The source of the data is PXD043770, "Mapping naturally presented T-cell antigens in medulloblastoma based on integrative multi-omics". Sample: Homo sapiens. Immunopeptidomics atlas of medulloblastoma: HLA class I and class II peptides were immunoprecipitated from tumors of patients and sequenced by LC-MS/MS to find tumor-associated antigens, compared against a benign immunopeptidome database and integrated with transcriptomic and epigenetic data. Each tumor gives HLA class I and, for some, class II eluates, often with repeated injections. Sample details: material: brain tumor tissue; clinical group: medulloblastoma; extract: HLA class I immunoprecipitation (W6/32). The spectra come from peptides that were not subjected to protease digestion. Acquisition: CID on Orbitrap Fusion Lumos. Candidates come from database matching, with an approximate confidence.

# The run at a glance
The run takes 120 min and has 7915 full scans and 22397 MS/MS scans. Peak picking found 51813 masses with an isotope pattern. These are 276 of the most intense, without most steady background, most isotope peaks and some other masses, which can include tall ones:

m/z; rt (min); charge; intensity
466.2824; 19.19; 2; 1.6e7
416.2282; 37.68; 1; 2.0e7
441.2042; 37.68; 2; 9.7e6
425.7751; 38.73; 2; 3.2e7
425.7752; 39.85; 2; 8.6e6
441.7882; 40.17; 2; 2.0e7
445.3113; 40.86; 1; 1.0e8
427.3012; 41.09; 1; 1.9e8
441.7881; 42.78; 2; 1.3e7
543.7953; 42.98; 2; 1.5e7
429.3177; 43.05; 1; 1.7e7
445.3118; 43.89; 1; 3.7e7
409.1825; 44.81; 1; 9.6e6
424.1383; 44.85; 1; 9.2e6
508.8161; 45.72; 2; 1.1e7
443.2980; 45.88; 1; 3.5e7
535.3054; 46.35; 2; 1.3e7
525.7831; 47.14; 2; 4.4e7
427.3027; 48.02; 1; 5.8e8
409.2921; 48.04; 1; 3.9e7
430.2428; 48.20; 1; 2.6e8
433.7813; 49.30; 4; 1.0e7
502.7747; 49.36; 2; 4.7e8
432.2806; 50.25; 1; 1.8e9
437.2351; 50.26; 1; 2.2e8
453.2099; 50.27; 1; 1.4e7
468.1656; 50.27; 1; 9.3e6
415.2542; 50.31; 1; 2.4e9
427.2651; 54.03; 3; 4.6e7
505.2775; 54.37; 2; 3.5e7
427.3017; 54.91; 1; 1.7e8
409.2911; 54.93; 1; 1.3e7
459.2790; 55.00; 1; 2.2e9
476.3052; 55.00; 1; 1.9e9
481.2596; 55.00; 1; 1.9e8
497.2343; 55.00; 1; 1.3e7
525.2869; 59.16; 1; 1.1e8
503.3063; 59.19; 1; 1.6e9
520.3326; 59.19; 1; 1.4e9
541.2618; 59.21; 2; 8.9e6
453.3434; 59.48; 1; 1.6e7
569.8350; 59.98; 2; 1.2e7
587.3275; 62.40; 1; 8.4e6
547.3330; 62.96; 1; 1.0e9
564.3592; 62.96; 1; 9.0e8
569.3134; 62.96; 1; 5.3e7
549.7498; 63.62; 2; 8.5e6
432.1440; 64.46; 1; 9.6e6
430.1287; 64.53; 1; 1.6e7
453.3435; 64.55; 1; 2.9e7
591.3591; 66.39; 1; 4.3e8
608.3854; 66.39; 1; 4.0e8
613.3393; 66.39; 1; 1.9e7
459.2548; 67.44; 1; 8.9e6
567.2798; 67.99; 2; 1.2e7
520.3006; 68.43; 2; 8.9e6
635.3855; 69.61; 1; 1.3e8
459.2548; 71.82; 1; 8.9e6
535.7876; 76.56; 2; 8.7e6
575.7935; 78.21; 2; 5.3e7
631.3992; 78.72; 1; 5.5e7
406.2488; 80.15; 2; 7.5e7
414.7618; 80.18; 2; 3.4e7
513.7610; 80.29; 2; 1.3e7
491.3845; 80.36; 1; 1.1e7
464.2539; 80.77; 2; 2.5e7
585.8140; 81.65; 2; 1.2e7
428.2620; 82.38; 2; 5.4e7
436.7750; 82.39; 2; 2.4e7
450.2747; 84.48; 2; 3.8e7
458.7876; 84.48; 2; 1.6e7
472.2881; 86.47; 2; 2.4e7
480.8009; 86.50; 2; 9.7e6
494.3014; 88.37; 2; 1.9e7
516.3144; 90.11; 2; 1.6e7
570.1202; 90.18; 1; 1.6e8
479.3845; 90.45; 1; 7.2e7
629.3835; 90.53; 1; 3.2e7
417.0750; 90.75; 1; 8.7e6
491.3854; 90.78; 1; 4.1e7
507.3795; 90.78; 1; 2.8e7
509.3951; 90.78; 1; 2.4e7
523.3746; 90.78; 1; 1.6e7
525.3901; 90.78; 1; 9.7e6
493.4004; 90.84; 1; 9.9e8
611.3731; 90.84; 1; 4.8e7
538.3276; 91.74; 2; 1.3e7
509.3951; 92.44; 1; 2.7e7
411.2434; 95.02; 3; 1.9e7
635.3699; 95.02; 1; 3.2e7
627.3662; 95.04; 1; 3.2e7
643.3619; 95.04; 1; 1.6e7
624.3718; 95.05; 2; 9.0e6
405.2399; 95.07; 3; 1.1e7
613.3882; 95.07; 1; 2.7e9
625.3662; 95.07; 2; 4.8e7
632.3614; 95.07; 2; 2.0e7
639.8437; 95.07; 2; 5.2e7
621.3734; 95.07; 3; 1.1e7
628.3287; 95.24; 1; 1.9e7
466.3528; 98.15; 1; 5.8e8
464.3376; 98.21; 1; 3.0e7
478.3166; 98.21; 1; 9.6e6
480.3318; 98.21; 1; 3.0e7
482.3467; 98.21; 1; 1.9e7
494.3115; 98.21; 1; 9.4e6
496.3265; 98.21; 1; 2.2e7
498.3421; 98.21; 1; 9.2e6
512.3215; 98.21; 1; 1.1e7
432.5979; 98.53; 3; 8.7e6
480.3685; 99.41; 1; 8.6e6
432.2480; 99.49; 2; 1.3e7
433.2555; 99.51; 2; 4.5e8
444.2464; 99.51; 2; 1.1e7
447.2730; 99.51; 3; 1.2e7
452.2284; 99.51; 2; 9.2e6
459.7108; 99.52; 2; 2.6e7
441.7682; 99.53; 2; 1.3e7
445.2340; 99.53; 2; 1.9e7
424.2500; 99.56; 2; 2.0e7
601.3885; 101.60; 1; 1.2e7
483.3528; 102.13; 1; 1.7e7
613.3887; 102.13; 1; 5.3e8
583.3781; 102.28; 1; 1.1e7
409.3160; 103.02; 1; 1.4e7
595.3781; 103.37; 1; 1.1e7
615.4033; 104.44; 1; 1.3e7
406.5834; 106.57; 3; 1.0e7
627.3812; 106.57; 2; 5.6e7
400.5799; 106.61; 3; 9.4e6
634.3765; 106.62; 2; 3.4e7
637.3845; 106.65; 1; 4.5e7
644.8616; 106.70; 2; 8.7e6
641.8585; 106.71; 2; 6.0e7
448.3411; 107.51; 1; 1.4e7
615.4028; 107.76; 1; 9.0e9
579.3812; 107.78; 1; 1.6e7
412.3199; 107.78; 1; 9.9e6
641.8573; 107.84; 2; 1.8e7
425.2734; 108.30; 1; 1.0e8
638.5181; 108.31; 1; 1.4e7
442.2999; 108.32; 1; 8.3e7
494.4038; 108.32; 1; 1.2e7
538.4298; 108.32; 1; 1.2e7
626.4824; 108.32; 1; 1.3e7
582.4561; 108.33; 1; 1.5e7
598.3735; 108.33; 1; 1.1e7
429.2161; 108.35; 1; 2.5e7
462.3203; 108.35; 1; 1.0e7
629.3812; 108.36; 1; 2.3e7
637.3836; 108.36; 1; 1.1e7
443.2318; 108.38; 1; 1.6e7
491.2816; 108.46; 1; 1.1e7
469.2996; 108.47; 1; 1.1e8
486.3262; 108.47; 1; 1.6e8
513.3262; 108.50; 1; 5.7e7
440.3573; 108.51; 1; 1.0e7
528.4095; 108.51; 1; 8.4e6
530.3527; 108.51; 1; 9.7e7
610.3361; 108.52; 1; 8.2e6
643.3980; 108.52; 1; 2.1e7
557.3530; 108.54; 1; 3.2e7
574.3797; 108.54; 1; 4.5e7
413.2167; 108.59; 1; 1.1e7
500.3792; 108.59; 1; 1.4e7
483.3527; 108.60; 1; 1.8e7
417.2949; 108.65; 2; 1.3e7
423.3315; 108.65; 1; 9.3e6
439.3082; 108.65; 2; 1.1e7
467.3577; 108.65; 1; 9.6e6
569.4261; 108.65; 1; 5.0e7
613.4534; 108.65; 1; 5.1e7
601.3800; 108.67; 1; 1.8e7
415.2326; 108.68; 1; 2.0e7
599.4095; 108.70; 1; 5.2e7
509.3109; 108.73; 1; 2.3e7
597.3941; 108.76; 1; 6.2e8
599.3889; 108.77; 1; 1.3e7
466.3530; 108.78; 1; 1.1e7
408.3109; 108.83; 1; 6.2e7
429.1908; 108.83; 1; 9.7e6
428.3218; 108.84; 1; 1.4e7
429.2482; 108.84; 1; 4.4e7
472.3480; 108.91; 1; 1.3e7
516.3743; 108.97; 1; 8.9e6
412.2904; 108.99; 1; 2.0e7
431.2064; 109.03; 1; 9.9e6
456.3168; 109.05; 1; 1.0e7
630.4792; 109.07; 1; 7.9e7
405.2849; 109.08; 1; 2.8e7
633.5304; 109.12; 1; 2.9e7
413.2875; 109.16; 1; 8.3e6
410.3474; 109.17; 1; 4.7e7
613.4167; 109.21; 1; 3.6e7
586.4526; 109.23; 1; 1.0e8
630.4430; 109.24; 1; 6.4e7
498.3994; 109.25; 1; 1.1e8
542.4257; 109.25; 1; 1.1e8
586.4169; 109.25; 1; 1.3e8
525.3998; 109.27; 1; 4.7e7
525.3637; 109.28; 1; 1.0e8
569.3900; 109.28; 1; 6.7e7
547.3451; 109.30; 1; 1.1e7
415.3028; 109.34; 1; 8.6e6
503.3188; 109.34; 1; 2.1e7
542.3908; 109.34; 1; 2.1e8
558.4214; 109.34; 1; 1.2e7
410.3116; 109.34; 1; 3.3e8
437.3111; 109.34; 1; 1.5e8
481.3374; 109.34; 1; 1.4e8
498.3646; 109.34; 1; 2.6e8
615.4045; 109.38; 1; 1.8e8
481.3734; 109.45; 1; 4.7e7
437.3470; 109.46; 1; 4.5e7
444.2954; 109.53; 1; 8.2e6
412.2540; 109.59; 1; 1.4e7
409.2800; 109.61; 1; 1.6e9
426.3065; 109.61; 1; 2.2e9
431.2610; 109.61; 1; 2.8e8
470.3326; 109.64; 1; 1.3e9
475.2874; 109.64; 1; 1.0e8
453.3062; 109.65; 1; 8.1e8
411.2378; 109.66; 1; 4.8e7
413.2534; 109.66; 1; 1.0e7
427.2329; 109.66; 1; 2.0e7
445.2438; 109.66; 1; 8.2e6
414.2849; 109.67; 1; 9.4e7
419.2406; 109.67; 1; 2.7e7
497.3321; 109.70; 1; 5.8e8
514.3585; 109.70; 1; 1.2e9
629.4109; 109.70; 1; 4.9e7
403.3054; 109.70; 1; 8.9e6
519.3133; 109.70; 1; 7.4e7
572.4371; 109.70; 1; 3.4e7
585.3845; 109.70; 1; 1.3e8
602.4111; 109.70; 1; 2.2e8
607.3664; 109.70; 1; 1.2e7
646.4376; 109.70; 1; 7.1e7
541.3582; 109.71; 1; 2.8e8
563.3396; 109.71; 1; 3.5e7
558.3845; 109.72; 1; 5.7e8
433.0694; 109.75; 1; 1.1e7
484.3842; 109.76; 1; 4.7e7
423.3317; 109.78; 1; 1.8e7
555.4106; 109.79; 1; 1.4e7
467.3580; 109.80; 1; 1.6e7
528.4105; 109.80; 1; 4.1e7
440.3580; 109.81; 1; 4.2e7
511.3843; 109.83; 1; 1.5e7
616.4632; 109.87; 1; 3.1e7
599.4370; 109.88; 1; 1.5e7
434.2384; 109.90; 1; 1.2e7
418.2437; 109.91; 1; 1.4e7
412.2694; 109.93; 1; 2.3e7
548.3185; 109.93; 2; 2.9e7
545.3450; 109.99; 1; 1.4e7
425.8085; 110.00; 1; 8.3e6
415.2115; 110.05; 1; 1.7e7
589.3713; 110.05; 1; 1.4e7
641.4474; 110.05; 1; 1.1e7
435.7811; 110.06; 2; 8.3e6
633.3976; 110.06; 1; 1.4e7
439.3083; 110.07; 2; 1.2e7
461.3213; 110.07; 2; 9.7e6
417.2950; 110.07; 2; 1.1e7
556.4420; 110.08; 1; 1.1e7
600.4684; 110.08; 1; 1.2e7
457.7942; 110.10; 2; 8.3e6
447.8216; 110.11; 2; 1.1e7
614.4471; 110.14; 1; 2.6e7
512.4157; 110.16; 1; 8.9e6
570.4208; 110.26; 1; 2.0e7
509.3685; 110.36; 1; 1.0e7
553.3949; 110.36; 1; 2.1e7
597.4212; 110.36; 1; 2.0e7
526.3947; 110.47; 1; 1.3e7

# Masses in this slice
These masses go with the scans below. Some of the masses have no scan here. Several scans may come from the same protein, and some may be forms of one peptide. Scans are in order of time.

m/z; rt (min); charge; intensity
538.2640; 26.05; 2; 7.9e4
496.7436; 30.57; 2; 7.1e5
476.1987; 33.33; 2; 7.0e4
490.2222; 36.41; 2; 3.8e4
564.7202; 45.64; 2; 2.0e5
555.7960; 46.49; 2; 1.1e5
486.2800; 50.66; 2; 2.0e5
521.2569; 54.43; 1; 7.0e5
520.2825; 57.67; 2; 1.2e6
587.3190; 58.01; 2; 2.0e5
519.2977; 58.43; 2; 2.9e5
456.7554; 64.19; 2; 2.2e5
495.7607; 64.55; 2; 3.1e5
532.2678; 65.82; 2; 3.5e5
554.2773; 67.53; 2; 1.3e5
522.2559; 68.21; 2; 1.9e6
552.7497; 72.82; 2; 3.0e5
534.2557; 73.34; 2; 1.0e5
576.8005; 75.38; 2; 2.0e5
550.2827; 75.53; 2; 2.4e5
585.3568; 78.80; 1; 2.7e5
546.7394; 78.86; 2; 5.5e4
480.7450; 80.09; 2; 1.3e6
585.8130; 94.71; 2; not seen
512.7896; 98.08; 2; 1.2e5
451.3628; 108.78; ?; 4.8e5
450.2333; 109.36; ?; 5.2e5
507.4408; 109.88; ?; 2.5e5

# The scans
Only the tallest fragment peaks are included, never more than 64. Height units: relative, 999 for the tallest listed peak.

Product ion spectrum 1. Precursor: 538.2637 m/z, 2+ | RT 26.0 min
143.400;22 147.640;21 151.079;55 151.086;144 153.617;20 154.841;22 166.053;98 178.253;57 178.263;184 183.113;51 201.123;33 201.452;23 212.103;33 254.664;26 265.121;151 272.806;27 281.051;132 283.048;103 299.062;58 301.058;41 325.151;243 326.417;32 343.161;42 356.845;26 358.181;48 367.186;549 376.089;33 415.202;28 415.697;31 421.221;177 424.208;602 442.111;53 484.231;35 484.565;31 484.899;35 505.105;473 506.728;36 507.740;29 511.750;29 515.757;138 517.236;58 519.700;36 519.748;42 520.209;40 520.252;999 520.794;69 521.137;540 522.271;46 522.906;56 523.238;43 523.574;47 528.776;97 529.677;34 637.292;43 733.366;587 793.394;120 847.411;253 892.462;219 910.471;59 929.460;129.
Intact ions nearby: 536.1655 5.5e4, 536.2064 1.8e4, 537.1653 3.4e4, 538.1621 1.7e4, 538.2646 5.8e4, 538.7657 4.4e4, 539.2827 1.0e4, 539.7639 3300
Assignment: EVNPNTRVM[Oxidation] - 0.99
Source protein: ORM1-like protein 2 (ORMDL2, Q53FV1) (or a close relative)
Fragment matches:
166.053 y(1) +M[Oxidation]
265.121 y(2) +V
421.221 y(3) +R
522.271 y(4) +T
733.366 y(6) +PN
367.186 y(6)^2
847.411 y(7) +N
424.208 y(7)^2
343.161 b(3) +EVN
910.471 b(8)
358.181 y(6)-H2O^2
415.202 y(7)-H2O^2
415.697 y(7)-NH3^2
929.460 y(8)-NH3
325.151 b(3)-H2O
637.292 b(6)-H2O
793.394 b(7)-H2O
892.462 b(8)-H2O
201.123 a(2)
212.103 int(NP)

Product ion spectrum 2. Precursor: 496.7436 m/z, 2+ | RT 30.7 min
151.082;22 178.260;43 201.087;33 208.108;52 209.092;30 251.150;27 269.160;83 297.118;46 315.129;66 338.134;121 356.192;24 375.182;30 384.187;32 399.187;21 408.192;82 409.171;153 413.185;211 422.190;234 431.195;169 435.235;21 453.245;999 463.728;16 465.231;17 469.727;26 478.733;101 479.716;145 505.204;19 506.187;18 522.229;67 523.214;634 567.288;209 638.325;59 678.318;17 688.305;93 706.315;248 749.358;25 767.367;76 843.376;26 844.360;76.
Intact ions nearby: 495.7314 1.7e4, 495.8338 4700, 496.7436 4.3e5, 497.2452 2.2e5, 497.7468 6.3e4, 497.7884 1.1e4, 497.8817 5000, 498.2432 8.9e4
Assignment: QPEANPSHL - 0.99
Source protein: Palladin (PALLD, Q8WX93)
Fragment matches:
269.160 y(2) +HL
356.192 y(3) +S
453.245 y(4) +P
567.288 y(5) +N
638.325 y(6) +A
767.367 y(7) +E
384.187 y(7)^2
431.195 b(8)^2
251.150 y(2)-H2O
435.235 y(4)-H2O
749.358 y(7)-H2O
375.182 y(7)-H2O^2
208.108 b(2)-H2O
209.092 b(2)-NH3
338.134 b(3)-NH3
409.171 b(4)-NH3
522.229 b(5)-H2O
523.214 b(5)-NH3
706.315 b(7)-H2O
843.376 b(8)-H2O
844.360 b(8)-NH3
422.190 b(8)-H2O^2
201.087 int(EA)
297.118 int(EAN-H2O)
315.129 int(EAN)

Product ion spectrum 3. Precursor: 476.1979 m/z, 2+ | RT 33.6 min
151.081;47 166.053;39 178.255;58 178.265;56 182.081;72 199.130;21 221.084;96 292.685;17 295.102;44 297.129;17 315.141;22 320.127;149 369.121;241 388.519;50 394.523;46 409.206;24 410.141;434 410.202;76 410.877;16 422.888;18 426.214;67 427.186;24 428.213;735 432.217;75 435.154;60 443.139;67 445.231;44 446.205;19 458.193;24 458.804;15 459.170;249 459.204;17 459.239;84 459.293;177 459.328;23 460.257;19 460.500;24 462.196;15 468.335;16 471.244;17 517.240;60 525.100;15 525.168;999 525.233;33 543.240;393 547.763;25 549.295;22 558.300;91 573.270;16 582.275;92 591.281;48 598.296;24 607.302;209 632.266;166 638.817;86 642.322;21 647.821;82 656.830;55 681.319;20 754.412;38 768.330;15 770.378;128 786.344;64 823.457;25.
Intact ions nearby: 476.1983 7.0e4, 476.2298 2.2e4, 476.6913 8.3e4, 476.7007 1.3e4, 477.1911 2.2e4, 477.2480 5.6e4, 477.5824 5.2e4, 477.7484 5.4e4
Assignment: NPAYADPGM[Oxidation] - 0.85
Source protein: Protein GUCD1 (GUCD1, Q96NT3)
Fragment matches:
166.053 y(1) +M[Oxidation]
320.127 y(3) +PG
435.154 y(4) +D
446.205 b(4)
517.240 b(5) +A
632.266 b(6) +D
786.344 b(8) +PG
768.330 b(8)-H2O

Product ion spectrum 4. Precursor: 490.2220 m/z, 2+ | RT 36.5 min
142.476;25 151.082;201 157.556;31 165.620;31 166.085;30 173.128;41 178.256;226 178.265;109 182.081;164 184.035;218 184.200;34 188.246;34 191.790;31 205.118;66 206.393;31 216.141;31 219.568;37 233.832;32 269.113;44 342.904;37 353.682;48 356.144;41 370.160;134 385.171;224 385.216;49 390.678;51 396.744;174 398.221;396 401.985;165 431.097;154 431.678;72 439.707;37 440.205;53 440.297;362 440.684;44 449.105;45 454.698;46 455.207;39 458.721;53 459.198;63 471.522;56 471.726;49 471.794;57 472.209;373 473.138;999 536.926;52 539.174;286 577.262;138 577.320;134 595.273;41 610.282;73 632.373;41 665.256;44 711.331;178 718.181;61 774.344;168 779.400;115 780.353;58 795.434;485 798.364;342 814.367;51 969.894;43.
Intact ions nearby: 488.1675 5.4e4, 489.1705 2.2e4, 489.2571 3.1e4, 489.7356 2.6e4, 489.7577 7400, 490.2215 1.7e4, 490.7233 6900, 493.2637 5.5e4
Assignment: APTDPQTSY - 0.99
Source protein: Paternally-expressed gene 3 protein (PEG3, Q9GZU2)
Fragment matches:
182.081 y(1) +Y
269.113 y(2) +S
370.160 y(3) +T
595.273 y(5) +PQ
385.171 b(4)
610.282 b(6) +PQ
711.331 b(7) +T
798.364 b(8) +S
577.262 y(5)-H2O
780.353 b(8)-H2O

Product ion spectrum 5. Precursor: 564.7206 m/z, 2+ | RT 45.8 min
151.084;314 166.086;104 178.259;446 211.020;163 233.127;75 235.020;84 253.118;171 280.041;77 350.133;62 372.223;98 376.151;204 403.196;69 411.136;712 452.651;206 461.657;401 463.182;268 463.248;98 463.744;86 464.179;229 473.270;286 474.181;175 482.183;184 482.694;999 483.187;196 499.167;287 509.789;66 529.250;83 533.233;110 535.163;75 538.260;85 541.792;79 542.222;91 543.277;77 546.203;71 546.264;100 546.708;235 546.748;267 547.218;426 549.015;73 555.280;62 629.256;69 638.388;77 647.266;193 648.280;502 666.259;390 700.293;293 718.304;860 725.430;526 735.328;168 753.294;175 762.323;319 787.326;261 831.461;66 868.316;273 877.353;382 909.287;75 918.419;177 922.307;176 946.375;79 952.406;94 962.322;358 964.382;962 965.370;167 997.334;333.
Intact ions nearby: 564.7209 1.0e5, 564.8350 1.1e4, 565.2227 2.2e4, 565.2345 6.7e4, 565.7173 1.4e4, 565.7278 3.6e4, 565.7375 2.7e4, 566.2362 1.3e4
Assignment: unassigned

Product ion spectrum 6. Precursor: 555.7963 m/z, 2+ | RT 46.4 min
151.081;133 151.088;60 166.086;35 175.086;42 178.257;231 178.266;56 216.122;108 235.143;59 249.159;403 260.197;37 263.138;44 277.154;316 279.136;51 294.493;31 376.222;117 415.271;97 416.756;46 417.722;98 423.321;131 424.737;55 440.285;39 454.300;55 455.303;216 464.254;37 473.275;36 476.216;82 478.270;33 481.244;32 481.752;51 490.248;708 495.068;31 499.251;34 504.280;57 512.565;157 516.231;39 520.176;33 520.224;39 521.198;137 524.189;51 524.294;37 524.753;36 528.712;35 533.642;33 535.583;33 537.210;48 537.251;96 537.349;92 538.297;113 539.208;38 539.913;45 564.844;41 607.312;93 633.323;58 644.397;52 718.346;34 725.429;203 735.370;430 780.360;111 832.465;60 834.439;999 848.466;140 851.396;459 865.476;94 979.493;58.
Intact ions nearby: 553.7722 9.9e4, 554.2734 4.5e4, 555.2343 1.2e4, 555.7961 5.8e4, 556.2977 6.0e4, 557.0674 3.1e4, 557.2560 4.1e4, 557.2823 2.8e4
Assignment: IYVQEM[Oxidation]AKL - 0.99
Source protein: Core histone macro-H2A.2 (MACROH2A2, Q9P0M6) (or a close relative)
Fragment matches:
260.197 y(2) +KL
478.270 y(4) +M[Oxidation]A
607.312 y(5) +E
735.370 y(6) +Q
834.439 y(7) +V
417.722 y(7)^2
499.251 y(8)^2 +Y
277.154 b(2) +IY
376.222 b(3) +V
504.280 b(4) +Q
633.323 b(5) +E
780.360 b(6) +M[Oxidation]
851.396 b(7) +A
979.493 b(8) +K
490.248 b(8)^2
718.346 y(6)-NH3
481.244 b(8)-H2O^2
249.159 a(2)
235.143 int(YV-CO)
263.138 int(YV)
476.216 int(EM[Oxidation]AK)

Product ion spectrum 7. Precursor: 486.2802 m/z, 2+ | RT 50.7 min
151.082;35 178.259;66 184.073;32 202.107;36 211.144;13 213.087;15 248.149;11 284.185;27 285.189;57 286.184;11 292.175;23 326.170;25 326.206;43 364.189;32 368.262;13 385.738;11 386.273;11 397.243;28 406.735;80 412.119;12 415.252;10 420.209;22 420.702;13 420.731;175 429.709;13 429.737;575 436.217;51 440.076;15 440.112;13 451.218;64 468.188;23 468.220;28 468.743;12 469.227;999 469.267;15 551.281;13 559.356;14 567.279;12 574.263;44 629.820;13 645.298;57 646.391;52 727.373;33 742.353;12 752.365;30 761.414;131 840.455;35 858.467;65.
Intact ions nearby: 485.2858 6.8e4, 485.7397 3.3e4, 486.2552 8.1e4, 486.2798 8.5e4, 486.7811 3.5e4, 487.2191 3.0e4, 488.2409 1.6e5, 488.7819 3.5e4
Assignment: LPDSSRALL - 0.99
Source protein: Proteinase-activated receptor 4 (F2RL3, Q96RI0)
Fragment matches:
559.356 y(5)
646.391 y(6) +S
761.414 y(7) +D
858.467 y(8) +P
429.737 y(8)^2
211.144 b(2) +LP
326.170 b(3) +D
727.373 b(7)
364.189 b(7)^2
840.455 b(8) +L
420.731 b(8)^2

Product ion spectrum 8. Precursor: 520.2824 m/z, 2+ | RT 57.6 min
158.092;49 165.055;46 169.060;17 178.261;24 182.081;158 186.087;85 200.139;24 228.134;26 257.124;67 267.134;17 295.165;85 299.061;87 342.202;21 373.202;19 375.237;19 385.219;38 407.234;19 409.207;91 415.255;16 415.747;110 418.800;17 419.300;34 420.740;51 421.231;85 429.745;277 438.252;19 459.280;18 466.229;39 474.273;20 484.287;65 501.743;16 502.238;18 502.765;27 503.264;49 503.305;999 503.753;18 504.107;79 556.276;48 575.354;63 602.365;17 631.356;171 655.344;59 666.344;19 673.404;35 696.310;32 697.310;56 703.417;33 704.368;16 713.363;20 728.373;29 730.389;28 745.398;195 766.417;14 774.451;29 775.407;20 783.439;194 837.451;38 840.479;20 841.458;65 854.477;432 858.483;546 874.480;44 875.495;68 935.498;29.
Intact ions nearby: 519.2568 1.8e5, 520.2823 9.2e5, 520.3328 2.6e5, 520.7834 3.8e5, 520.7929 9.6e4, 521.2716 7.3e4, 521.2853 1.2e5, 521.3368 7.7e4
Assignment: NAAKVFNLY - 0.99
Source protein: Dihydropyrimidinase-related protein 2 (DPYSL2, Q16555)
Fragment matches:
182.081 y(1) +Y
295.165 y(2) +L
409.207 y(3) +N
556.276 y(4) +F
655.344 y(5) +V
783.439 y(6) +K
854.477 y(7) +A
186.087 b(2) +NA
257.124 b(3) +A
385.219 b(4) +K
484.287 b(5) +V
631.356 b(6) +F
745.398 b(7) +N
373.202 b(7)^2
858.483 b(8) +L
429.745 b(8)^2
766.417 y(6)-NH3
837.451 y(7)-NH3
169.060 b(2)-NH3
728.373 b(7)-NH3
840.479 b(8)-H2O
841.458 b(8)-NH3
420.740 b(8)-H2O^2
421.231 b(8)-NH3^2
158.092 a(2)
200.139 int(AK)
228.134 int(NL)
375.237 int(KVF)
474.273 int(VFNL)

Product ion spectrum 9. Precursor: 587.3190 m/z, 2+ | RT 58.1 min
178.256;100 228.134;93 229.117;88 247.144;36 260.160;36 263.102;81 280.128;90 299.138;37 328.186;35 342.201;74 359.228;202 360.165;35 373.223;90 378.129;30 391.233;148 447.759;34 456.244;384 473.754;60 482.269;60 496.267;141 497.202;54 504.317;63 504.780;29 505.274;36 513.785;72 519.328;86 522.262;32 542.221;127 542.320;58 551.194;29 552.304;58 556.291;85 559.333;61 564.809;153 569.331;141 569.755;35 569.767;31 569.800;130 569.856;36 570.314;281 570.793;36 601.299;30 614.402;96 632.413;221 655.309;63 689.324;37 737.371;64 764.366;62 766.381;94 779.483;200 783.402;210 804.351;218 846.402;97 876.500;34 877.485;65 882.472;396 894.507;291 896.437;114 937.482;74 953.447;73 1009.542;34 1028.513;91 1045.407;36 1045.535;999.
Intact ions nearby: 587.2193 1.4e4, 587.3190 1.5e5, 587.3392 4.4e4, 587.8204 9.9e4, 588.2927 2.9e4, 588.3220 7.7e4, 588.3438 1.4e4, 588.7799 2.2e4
Assignment: KYVKIFDNF - 0.99
Source protein: Zinc finger protein 195 (ZNF195, O14628)
Fragment matches:
280.128 y(2) +NF
542.221 y(4) +FD
655.309 y(5) +I
783.402 y(6) +K
882.472 y(7) +V
1045.535 y(8) +Y
391.233 b(3) +KYV
519.328 b(4) +K
632.413 b(5) +I
779.483 b(6) +F
894.507 b(7) +D
447.759 b(7)^2
504.780 b(8)^2 +N
263.102 y(2)-NH3
378.129 y(3)-NH3
766.381 y(6)-NH3
1028.513 y(8)-NH3
373.223 b(3)-H2O
614.402 b(5)-H2O
876.500 b(7)-H2O
877.485 b(7)-NH3
496.267 b(8)-NH3^2
504.317 int(YVKI)

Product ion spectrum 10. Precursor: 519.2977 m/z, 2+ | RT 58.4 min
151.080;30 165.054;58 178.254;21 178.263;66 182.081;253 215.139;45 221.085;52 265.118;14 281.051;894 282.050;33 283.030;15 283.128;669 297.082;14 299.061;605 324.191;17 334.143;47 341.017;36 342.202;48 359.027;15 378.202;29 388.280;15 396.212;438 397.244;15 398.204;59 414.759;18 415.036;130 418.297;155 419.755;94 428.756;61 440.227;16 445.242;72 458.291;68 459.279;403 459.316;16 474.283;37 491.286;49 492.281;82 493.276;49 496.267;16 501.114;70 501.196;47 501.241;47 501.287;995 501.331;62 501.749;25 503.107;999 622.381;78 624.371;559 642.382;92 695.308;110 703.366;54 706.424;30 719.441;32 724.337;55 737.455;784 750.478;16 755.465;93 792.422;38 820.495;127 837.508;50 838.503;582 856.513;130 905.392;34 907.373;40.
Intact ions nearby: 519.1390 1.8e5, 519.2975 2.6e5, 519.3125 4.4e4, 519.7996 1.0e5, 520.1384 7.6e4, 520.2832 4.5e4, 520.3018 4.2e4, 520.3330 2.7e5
Assignment: EASKLLLTY - 0.99
Source protein: Peptide-N(4)-(N-acetyl-beta-glucosaminyl)asparagine amidase (NGLY1, Q96IV0)
Fragment matches:
182.081 y(1) +Y
283.128 y(2) +T
396.212 y(3) +L
622.381 y(5) +LL
750.478 y(6) +K
837.508 y(7) +S
642.382 b(6)
755.465 b(7) +L
856.513 b(8) +T
428.756 b(8)^2
265.118 y(2)-H2O
378.202 y(3)-H2O
491.286 y(4)-H2O
398.204 b(4)-H2O
624.371 b(6)-H2O
737.455 b(7)-H2O
838.503 b(8)-H2O
419.755 b(8)-H2O^2
215.139 int(LT)

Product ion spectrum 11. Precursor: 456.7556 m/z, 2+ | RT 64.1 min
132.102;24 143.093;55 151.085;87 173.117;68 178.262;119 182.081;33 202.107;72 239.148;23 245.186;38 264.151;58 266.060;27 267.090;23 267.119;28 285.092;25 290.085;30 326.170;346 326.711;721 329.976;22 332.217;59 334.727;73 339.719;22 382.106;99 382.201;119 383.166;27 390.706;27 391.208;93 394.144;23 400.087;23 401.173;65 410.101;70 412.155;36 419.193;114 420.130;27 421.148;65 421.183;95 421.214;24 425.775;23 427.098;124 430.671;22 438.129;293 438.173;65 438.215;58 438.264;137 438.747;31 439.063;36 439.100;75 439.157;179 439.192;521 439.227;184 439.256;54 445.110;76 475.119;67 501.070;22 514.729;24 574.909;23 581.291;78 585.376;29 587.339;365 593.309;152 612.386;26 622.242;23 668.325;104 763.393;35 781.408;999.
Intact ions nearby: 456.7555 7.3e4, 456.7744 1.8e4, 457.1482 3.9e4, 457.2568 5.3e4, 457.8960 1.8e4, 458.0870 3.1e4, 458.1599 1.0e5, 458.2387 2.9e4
Assignment: VPEPGTSLL - 0.95
Source protein: Dihydropyrimidinase-related protein 2 (DPYSL2, Q16555)
Fragment matches:
132.102 y(1) +L
245.186 y(2) +L
332.217 y(3) +S
587.339 y(6) +PGT
326.170 b(3) +VPE
581.291 b(6) +PGT
668.325 b(7) +S
781.408 b(8) +L
763.393 b(8)-H2O

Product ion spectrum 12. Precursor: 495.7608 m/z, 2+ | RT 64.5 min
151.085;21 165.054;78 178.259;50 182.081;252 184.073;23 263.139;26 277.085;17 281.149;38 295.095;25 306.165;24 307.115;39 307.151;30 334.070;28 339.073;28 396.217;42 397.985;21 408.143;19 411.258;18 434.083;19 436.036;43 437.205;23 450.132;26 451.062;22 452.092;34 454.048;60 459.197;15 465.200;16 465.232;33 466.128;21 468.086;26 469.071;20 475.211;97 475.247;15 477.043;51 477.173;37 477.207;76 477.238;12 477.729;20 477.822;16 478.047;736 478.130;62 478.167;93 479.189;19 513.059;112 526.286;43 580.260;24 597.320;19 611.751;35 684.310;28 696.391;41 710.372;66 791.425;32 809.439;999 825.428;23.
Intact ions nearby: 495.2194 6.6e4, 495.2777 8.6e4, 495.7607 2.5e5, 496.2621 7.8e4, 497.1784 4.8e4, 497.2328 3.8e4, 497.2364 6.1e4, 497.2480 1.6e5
Assignment: TPLVDPSVY - 0.99
Source protein: Far upstream element-binding protein 3 (FUBP3, Q96I24)
Fragment matches:
182.081 y(1) +Y
281.149 y(2) +V
465.232 y(4) +PS
580.260 y(5) +D
411.258 b(4)
526.286 b(5) +D
710.372 b(7) +PS
809.439 b(8) +V
263.139 y(2)-H2O
791.425 b(8)-H2O

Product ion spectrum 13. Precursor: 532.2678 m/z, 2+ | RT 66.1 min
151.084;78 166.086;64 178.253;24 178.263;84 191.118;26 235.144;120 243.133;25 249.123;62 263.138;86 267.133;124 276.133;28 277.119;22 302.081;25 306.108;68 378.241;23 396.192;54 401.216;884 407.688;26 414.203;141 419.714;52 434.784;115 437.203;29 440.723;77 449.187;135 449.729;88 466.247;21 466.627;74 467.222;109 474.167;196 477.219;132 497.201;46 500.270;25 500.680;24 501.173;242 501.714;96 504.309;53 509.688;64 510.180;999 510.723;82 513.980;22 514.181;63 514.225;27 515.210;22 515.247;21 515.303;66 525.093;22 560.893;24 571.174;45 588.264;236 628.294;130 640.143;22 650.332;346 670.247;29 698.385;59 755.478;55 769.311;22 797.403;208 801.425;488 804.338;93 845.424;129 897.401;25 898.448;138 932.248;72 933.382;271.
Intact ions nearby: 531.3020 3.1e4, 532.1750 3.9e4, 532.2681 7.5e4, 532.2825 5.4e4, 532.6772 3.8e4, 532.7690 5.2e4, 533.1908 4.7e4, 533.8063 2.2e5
Assignment: AFM[Oxidation]KGVFTF - 0.99
Source protein: Transmembrane protein 141 (TMEM141, Q96I45)
Fragment matches:
166.086 y(1) +F
267.133 y(2) +T
414.203 y(3) +F
698.385 y(6) +KGV
845.424 y(7) +M[Oxidation]
276.133 b(5)^2
650.332 b(6) +V
797.403 b(7) +F
898.448 b(8) +T
449.729 b(8)^2
249.123 y(2)-H2O
396.192 y(3)-H2O
477.219 b(4)-NH3
440.723 b(8)-H2O^2
191.118 a(2)
500.270 prec-CH4SO^2

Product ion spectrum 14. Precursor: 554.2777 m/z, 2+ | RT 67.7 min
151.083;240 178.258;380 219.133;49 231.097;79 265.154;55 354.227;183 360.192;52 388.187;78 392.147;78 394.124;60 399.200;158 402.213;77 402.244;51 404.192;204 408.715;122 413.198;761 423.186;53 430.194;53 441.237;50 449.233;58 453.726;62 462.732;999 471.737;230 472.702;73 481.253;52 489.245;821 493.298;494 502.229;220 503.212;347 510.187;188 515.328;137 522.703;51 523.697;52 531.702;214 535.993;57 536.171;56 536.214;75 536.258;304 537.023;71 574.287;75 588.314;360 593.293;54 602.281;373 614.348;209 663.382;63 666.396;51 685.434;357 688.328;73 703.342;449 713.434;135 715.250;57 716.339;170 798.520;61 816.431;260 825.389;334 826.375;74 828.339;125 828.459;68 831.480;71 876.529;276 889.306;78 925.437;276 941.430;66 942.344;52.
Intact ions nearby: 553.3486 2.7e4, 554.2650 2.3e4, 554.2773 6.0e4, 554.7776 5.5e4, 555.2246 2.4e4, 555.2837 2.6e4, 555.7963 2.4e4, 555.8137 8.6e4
Assignment: QYIDVSHVF - 0.99
Source protein: DNA-binding protein RFX2 (RFX2, P48378)
Fragment matches:
265.154 y(2) +VF
402.213 y(3) +H
489.245 y(4) +S
588.314 y(5) +V
703.342 y(6) +D
816.431 y(7) +I
408.715 y(7)^2
471.737 b(8)^2
388.187 b(3)-NH3
502.229 b(4)-H2O
503.212 b(4)-NH3
602.281 b(5)-NH3
688.328 b(6)-H2O
825.389 b(7)-H2O
826.375 b(7)-NH3
413.198 b(7)-H2O^2
925.437 b(8)-NH3
462.732 b(8)-H2O^2

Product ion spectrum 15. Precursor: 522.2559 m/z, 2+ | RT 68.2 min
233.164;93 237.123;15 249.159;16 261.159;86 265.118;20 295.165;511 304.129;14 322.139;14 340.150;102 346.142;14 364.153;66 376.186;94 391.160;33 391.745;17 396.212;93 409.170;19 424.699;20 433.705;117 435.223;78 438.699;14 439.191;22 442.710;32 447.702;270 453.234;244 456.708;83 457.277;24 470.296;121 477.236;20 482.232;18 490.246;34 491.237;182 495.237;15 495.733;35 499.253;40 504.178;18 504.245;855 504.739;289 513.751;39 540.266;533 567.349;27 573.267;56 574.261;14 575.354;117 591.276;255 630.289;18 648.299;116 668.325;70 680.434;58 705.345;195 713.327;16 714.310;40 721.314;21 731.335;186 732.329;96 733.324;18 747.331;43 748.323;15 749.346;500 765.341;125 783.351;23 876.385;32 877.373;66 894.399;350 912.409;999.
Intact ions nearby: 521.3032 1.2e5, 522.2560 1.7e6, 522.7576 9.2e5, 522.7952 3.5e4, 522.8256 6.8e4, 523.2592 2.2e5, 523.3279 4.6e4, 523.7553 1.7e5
Assignment: IFDQSGTYL - 0.99
Source protein: Pre-mRNA-processing factor 19 (PRPF19, Q9UMS4)
Fragment matches:
295.165 y(2) +YL
396.212 y(3) +T
453.234 y(4) +G
540.266 y(5) +S
668.325 y(6) +Q
783.351 y(7) +D
261.159 b(2) +IF
376.186 b(3) +D
504.245 b(4) +Q
591.276 b(5) +S
648.299 b(6) +G
749.346 b(7) +T
912.409 b(8) +Y
435.223 y(4)-H2O
765.341 y(7)-H2O
573.267 b(5)-H2O
630.289 b(6)-H2O
731.335 b(7)-H2O
894.399 b(8)-H2O
233.164 a(2)
237.123 int(TY-CO)
265.118 int(TY)
304.129 int(GTY-H2O)
322.139 int(GTY)
391.160 int(FDQ)
409.170 int(SGTY)

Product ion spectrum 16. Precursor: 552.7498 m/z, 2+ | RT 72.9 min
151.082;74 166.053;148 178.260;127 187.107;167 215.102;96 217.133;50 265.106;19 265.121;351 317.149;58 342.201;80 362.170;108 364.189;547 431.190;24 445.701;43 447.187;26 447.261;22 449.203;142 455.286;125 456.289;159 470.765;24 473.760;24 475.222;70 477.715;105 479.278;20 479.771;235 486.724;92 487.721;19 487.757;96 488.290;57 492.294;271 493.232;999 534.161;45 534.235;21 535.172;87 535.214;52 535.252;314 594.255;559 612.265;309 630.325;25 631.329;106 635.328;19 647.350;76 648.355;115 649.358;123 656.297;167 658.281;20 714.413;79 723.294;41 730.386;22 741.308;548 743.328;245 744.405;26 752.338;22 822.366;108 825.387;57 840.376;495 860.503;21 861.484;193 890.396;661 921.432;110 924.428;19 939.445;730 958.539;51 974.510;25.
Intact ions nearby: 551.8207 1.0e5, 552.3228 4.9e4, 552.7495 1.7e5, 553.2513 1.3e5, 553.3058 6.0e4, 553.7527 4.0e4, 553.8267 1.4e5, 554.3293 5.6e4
Assignment: DVFSYEVVM[Oxidation] - 0.99
Source protein: NADPH oxidase 2 (CYBB, P04839)
Fragment matches:
166.053 y(1) +M[Oxidation]
265.121 y(2) +V
364.189 y(3) +V
493.232 y(4) +E
656.297 y(5) +Y
743.328 y(6) +S
890.396 y(7) +F
215.102 b(2) +DV
362.170 b(3) +F
449.203 b(4) +S
612.265 b(5) +Y
741.308 b(6) +E
840.376 b(7) +V
939.445 b(8) +V
475.222 y(4)-H2O
431.190 b(4)-H2O
594.255 b(5)-H2O
723.294 b(6)-H2O
822.366 b(7)-H2O
921.432 b(8)-H2O
187.107 a(2)

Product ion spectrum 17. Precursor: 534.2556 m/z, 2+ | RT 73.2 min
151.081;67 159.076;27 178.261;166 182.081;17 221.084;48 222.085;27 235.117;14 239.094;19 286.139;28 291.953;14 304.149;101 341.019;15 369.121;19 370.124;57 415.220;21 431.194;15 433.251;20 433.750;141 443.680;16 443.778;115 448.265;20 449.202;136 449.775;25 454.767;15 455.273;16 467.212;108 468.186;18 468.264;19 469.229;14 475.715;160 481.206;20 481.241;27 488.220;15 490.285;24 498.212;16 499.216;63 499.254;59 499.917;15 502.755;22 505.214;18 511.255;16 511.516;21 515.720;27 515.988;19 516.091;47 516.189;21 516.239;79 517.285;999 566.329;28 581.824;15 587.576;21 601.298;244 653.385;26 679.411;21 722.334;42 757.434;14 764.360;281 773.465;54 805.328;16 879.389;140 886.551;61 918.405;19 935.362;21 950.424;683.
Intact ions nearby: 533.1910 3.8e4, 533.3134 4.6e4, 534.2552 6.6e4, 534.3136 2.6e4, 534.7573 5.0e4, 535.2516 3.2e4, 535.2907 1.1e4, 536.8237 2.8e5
Assignment: FPDQLYDAV - 0.98
Source protein: Tumor protein p53-inducible protein 11 (TP53I11, O14683)
Fragment matches:
304.149 y(3) +DAV
467.212 y(4) +Y
488.220 b(4)
601.298 b(5) +L
764.360 b(6) +Y
879.389 b(7) +D
950.424 b(8) +A
286.139 y(3)-H2O
449.202 y(4)-H2O

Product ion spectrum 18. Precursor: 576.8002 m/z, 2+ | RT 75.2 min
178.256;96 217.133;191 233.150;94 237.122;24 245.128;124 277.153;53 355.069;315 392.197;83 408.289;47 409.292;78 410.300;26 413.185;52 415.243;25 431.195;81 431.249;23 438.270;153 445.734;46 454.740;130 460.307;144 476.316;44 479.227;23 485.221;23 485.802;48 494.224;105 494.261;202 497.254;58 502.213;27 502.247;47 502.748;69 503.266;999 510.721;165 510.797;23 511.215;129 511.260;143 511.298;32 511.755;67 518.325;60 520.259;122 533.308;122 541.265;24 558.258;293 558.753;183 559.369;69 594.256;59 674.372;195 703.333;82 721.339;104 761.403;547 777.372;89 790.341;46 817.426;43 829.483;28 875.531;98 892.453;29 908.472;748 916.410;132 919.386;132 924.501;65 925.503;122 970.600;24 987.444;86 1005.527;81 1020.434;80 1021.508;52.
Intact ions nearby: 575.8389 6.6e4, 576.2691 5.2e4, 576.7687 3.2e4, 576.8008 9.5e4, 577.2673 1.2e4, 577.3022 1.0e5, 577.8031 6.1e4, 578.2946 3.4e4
Assignment: FPFSDKLGEL - 0.99
Source protein: Clathrin interactor 1 (CLINT1, Q14677)
Fragment matches:
431.249 y(4)
674.372 y(6) +DK
761.403 y(7) +S
908.472 y(8) +F
454.740 y(8)^2
1005.527 y(9) +P
503.266 y(9)^2
245.128 b(2) +FP
392.197 b(3) +F
479.227 b(4) +S
594.256 b(5) +D
892.453 b(8) +KLG
1021.508 b(9) +E
445.734 y(8)-H2O^2
494.261 y(9)-H2O^2
817.426 b(7)-H2O
502.247 b(9)-H2O^2
217.133 a(2)
Another precursor seems to contribute: M[Oxidation]PSVPDFETL, 2+, precursor 576.27. Ions: y(2) 233.150, b(4) 431.195, y(6) 721.339, b(7) 790.341, b(8) 919.386, b(9) 1020.434

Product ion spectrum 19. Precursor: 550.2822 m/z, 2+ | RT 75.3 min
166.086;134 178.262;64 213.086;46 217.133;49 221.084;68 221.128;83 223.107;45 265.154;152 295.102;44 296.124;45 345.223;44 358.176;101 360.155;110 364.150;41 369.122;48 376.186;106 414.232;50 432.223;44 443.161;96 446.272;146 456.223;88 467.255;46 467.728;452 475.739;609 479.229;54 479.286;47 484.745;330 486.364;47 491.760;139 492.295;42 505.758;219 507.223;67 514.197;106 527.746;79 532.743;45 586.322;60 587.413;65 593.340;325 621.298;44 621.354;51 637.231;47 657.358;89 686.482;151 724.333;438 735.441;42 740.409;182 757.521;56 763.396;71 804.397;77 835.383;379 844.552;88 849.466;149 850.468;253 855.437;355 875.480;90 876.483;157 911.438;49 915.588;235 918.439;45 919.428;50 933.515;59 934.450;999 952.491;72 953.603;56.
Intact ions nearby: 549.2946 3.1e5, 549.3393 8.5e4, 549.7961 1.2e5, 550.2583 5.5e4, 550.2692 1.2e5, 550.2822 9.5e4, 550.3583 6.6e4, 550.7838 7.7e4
Assignment: FPDFFTRVA - 0.99
Source protein: Myeloblastin (PRTN3, P24158)
Fragment matches:
345.223 y(3) +RVA
446.272 y(4) +T
593.340 y(5) +F
740.409 y(6) +F
855.437 y(7) +D
952.491 y(8) +P
360.155 b(3) +FPD
507.223 b(4) +F
911.438 b(7) +FTR
456.223 b(7)^2
505.758 b(8)^2 +V
217.133 a(2)
479.229 a(4)

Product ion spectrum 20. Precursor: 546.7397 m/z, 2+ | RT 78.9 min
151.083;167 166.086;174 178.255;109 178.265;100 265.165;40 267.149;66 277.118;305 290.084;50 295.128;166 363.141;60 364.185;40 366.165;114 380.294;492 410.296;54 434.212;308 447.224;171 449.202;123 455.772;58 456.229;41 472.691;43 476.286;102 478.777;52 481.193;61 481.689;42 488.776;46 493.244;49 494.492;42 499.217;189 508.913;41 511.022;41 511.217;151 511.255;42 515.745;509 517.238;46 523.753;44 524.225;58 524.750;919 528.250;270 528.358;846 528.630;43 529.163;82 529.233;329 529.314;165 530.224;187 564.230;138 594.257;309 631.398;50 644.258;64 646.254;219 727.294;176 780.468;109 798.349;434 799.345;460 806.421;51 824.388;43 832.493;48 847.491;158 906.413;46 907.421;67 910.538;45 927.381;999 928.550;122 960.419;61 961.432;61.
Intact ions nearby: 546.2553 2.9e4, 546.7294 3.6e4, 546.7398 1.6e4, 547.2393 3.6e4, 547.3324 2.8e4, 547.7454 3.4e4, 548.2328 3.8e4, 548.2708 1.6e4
Assignment: SYPVM[Oxidation]GFEF - 0.99
Source protein: WD repeat and FYVE domain-containing protein 1 (WDFY1, Q8IWB7)
Fragment matches:
166.086 y(1) +F
295.128 y(2) +E
499.217 y(4) +GF
646.254 y(5) +M[Oxidation]
447.224 b(4)
594.257 b(5) +M[Oxidation]
798.349 b(7) +GF
277.118 y(2)-H2O

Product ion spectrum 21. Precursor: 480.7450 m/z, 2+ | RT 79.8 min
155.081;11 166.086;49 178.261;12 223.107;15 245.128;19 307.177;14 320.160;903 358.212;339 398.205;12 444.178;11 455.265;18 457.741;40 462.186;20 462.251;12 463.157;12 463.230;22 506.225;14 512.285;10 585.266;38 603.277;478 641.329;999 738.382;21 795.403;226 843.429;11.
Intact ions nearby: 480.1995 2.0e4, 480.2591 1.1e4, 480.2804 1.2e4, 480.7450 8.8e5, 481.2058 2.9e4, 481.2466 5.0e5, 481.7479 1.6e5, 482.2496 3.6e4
Assignment: FPIPGEPGF - 0.98
Source protein: Actin-related protein 2/3 complex subunit 3 (ARPC3, O15145)
Fragment matches:
166.086 y(1) +F
223.107 y(2) +G
320.160 y(3) +P
506.225 y(5) +GE
603.277 y(6) +P
245.128 b(2) +FP
358.212 b(3) +I
455.265 b(4) +P
512.285 b(5) +G
641.329 b(6) +E
738.382 b(7) +P
795.403 b(8) +G
585.266 y(6)-H2O
155.081 int(PG)

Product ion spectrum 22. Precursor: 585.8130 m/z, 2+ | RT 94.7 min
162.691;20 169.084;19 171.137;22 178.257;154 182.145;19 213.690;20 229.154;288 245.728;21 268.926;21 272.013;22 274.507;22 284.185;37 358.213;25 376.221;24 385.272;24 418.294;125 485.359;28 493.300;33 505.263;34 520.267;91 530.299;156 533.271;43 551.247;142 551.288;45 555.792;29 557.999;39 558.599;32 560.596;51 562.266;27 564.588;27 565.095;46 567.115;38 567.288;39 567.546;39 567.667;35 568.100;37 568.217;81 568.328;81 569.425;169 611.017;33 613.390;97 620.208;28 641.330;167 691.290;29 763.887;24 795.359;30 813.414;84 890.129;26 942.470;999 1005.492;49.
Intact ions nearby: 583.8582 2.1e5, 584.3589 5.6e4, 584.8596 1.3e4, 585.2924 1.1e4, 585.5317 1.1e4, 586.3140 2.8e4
Compared with scan 21, the neutral mass is about 210.14 Da heavier. Shared peaks include that scan's b(3) and b(6). Moved by the same mass: that scan's y(1) to 376.221 (y(3) here), y(3) to 530.299 (y(5) here), y(6) to 813.414 (y(8) here).
Assignment: FPIPGEPGFPL - 0.90
Source protein: Actin-related protein 2/3 complex subunit 3 (ARPC3, O15145)
Fragment matches:
229.154 y(2) +PL
376.221 y(3) +F
530.299 y(5) +PG
813.414 y(8) +PGE
358.213 b(3) +FPI
641.330 b(6) +PGE
942.470 b(9) +PGF

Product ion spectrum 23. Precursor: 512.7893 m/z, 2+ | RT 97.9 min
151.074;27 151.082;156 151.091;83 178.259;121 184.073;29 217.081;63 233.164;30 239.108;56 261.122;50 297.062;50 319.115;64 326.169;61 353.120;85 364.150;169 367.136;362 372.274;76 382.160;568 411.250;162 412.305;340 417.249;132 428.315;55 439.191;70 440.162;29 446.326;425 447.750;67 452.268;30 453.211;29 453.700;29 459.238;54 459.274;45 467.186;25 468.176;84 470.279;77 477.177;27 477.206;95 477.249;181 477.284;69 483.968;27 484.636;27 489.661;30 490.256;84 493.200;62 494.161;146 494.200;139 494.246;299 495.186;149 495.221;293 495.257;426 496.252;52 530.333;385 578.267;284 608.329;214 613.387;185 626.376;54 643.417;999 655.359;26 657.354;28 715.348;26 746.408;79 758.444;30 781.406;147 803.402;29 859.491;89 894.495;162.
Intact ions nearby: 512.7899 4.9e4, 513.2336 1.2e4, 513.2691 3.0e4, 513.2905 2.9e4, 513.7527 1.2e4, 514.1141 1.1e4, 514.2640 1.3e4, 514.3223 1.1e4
Assignment: IFGVIIDTF - 0.99
Source protein: Inositol 1,4,5-trisphosphate-gated calcium channel ITPR2 (ITPR2, Q14571) (or a close relative)
Fragment matches:
382.160 y(3) +DTF
608.329 y(5) +II
417.249 b(4)
530.333 b(5) +I
643.417 b(6) +I
758.444 b(7) +D
859.491 b(8) +T
364.150 y(3)-H2O
746.408 y(7)-H2O
233.164 a(2)

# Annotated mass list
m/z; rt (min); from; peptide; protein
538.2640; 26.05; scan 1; EVNPNTRVM[Oxidation]; ORMDL2 (or a close relative)
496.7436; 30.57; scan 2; QPEANPSHL; PALLD
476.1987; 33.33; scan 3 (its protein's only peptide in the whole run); NPAYADPGM[Oxidation]; GUCD1 (rests on one peptide)
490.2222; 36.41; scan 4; APTDPQTSY; PEG3
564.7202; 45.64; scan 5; unknown; -
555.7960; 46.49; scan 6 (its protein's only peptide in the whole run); IYVQEM[Oxidation]AKL; MACROH2A2 (or a close relative) (rests on one peptide)
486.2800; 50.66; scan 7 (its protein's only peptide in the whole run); LPDSSRALL; F2RL3 (rests on one peptide)
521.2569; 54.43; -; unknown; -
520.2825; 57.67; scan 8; NAAKVFNLY; DPYSL2
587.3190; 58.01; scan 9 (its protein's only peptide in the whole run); KYVKIFDNF; ZNF195 (rests on one peptide)
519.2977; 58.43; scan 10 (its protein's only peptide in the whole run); EASKLLLTY; NGLY1 (rests on one peptide)
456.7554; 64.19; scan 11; VPEPGTSLL; DPYSL2
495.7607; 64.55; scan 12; TPLVDPSVY; FUBP3
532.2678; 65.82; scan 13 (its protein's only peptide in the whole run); AFM[Oxidation]KGVFTF; TMEM141 (rests on one peptide)
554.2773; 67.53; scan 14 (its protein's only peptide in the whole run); QYIDVSHVF; RFX2 (rests on one peptide)
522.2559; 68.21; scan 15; IFDQSGTYL; PRPF19
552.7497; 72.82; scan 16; DVFSYEVVM[Oxidation]; CYBB
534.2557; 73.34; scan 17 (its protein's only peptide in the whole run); FPDQLYDAV; TP53I11 (rests on one peptide)
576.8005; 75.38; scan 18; FPFSDKLGEL; CLINT1
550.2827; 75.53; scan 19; FPDFFTRVA; PRTN3
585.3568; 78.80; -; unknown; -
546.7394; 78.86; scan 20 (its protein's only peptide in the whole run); SYPVM[Oxidation]GFEF; WDFY1 (rests on one peptide)
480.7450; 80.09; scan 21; FPIPGEPGF; ARPC3
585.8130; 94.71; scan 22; FPIPGEPGFPL; ARPC3
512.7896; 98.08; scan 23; IFGVIIDTF; ITPR2 (or a close relative)
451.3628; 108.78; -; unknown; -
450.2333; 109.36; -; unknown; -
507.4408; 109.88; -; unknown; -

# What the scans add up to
- Scans 8 and 11: 2 peptides of Dihydropyrimidinase-related protein 2 (DPYSL2, Q16555). These scans cover residues 109-117 and 387-395 of its 572 residues.
- Scans 21 and 22: 2 peptides of Actin-related protein 2/3 complex subunit 3 (ARPC3, O15145). These scans cover residues 103-113 of its 178 residues.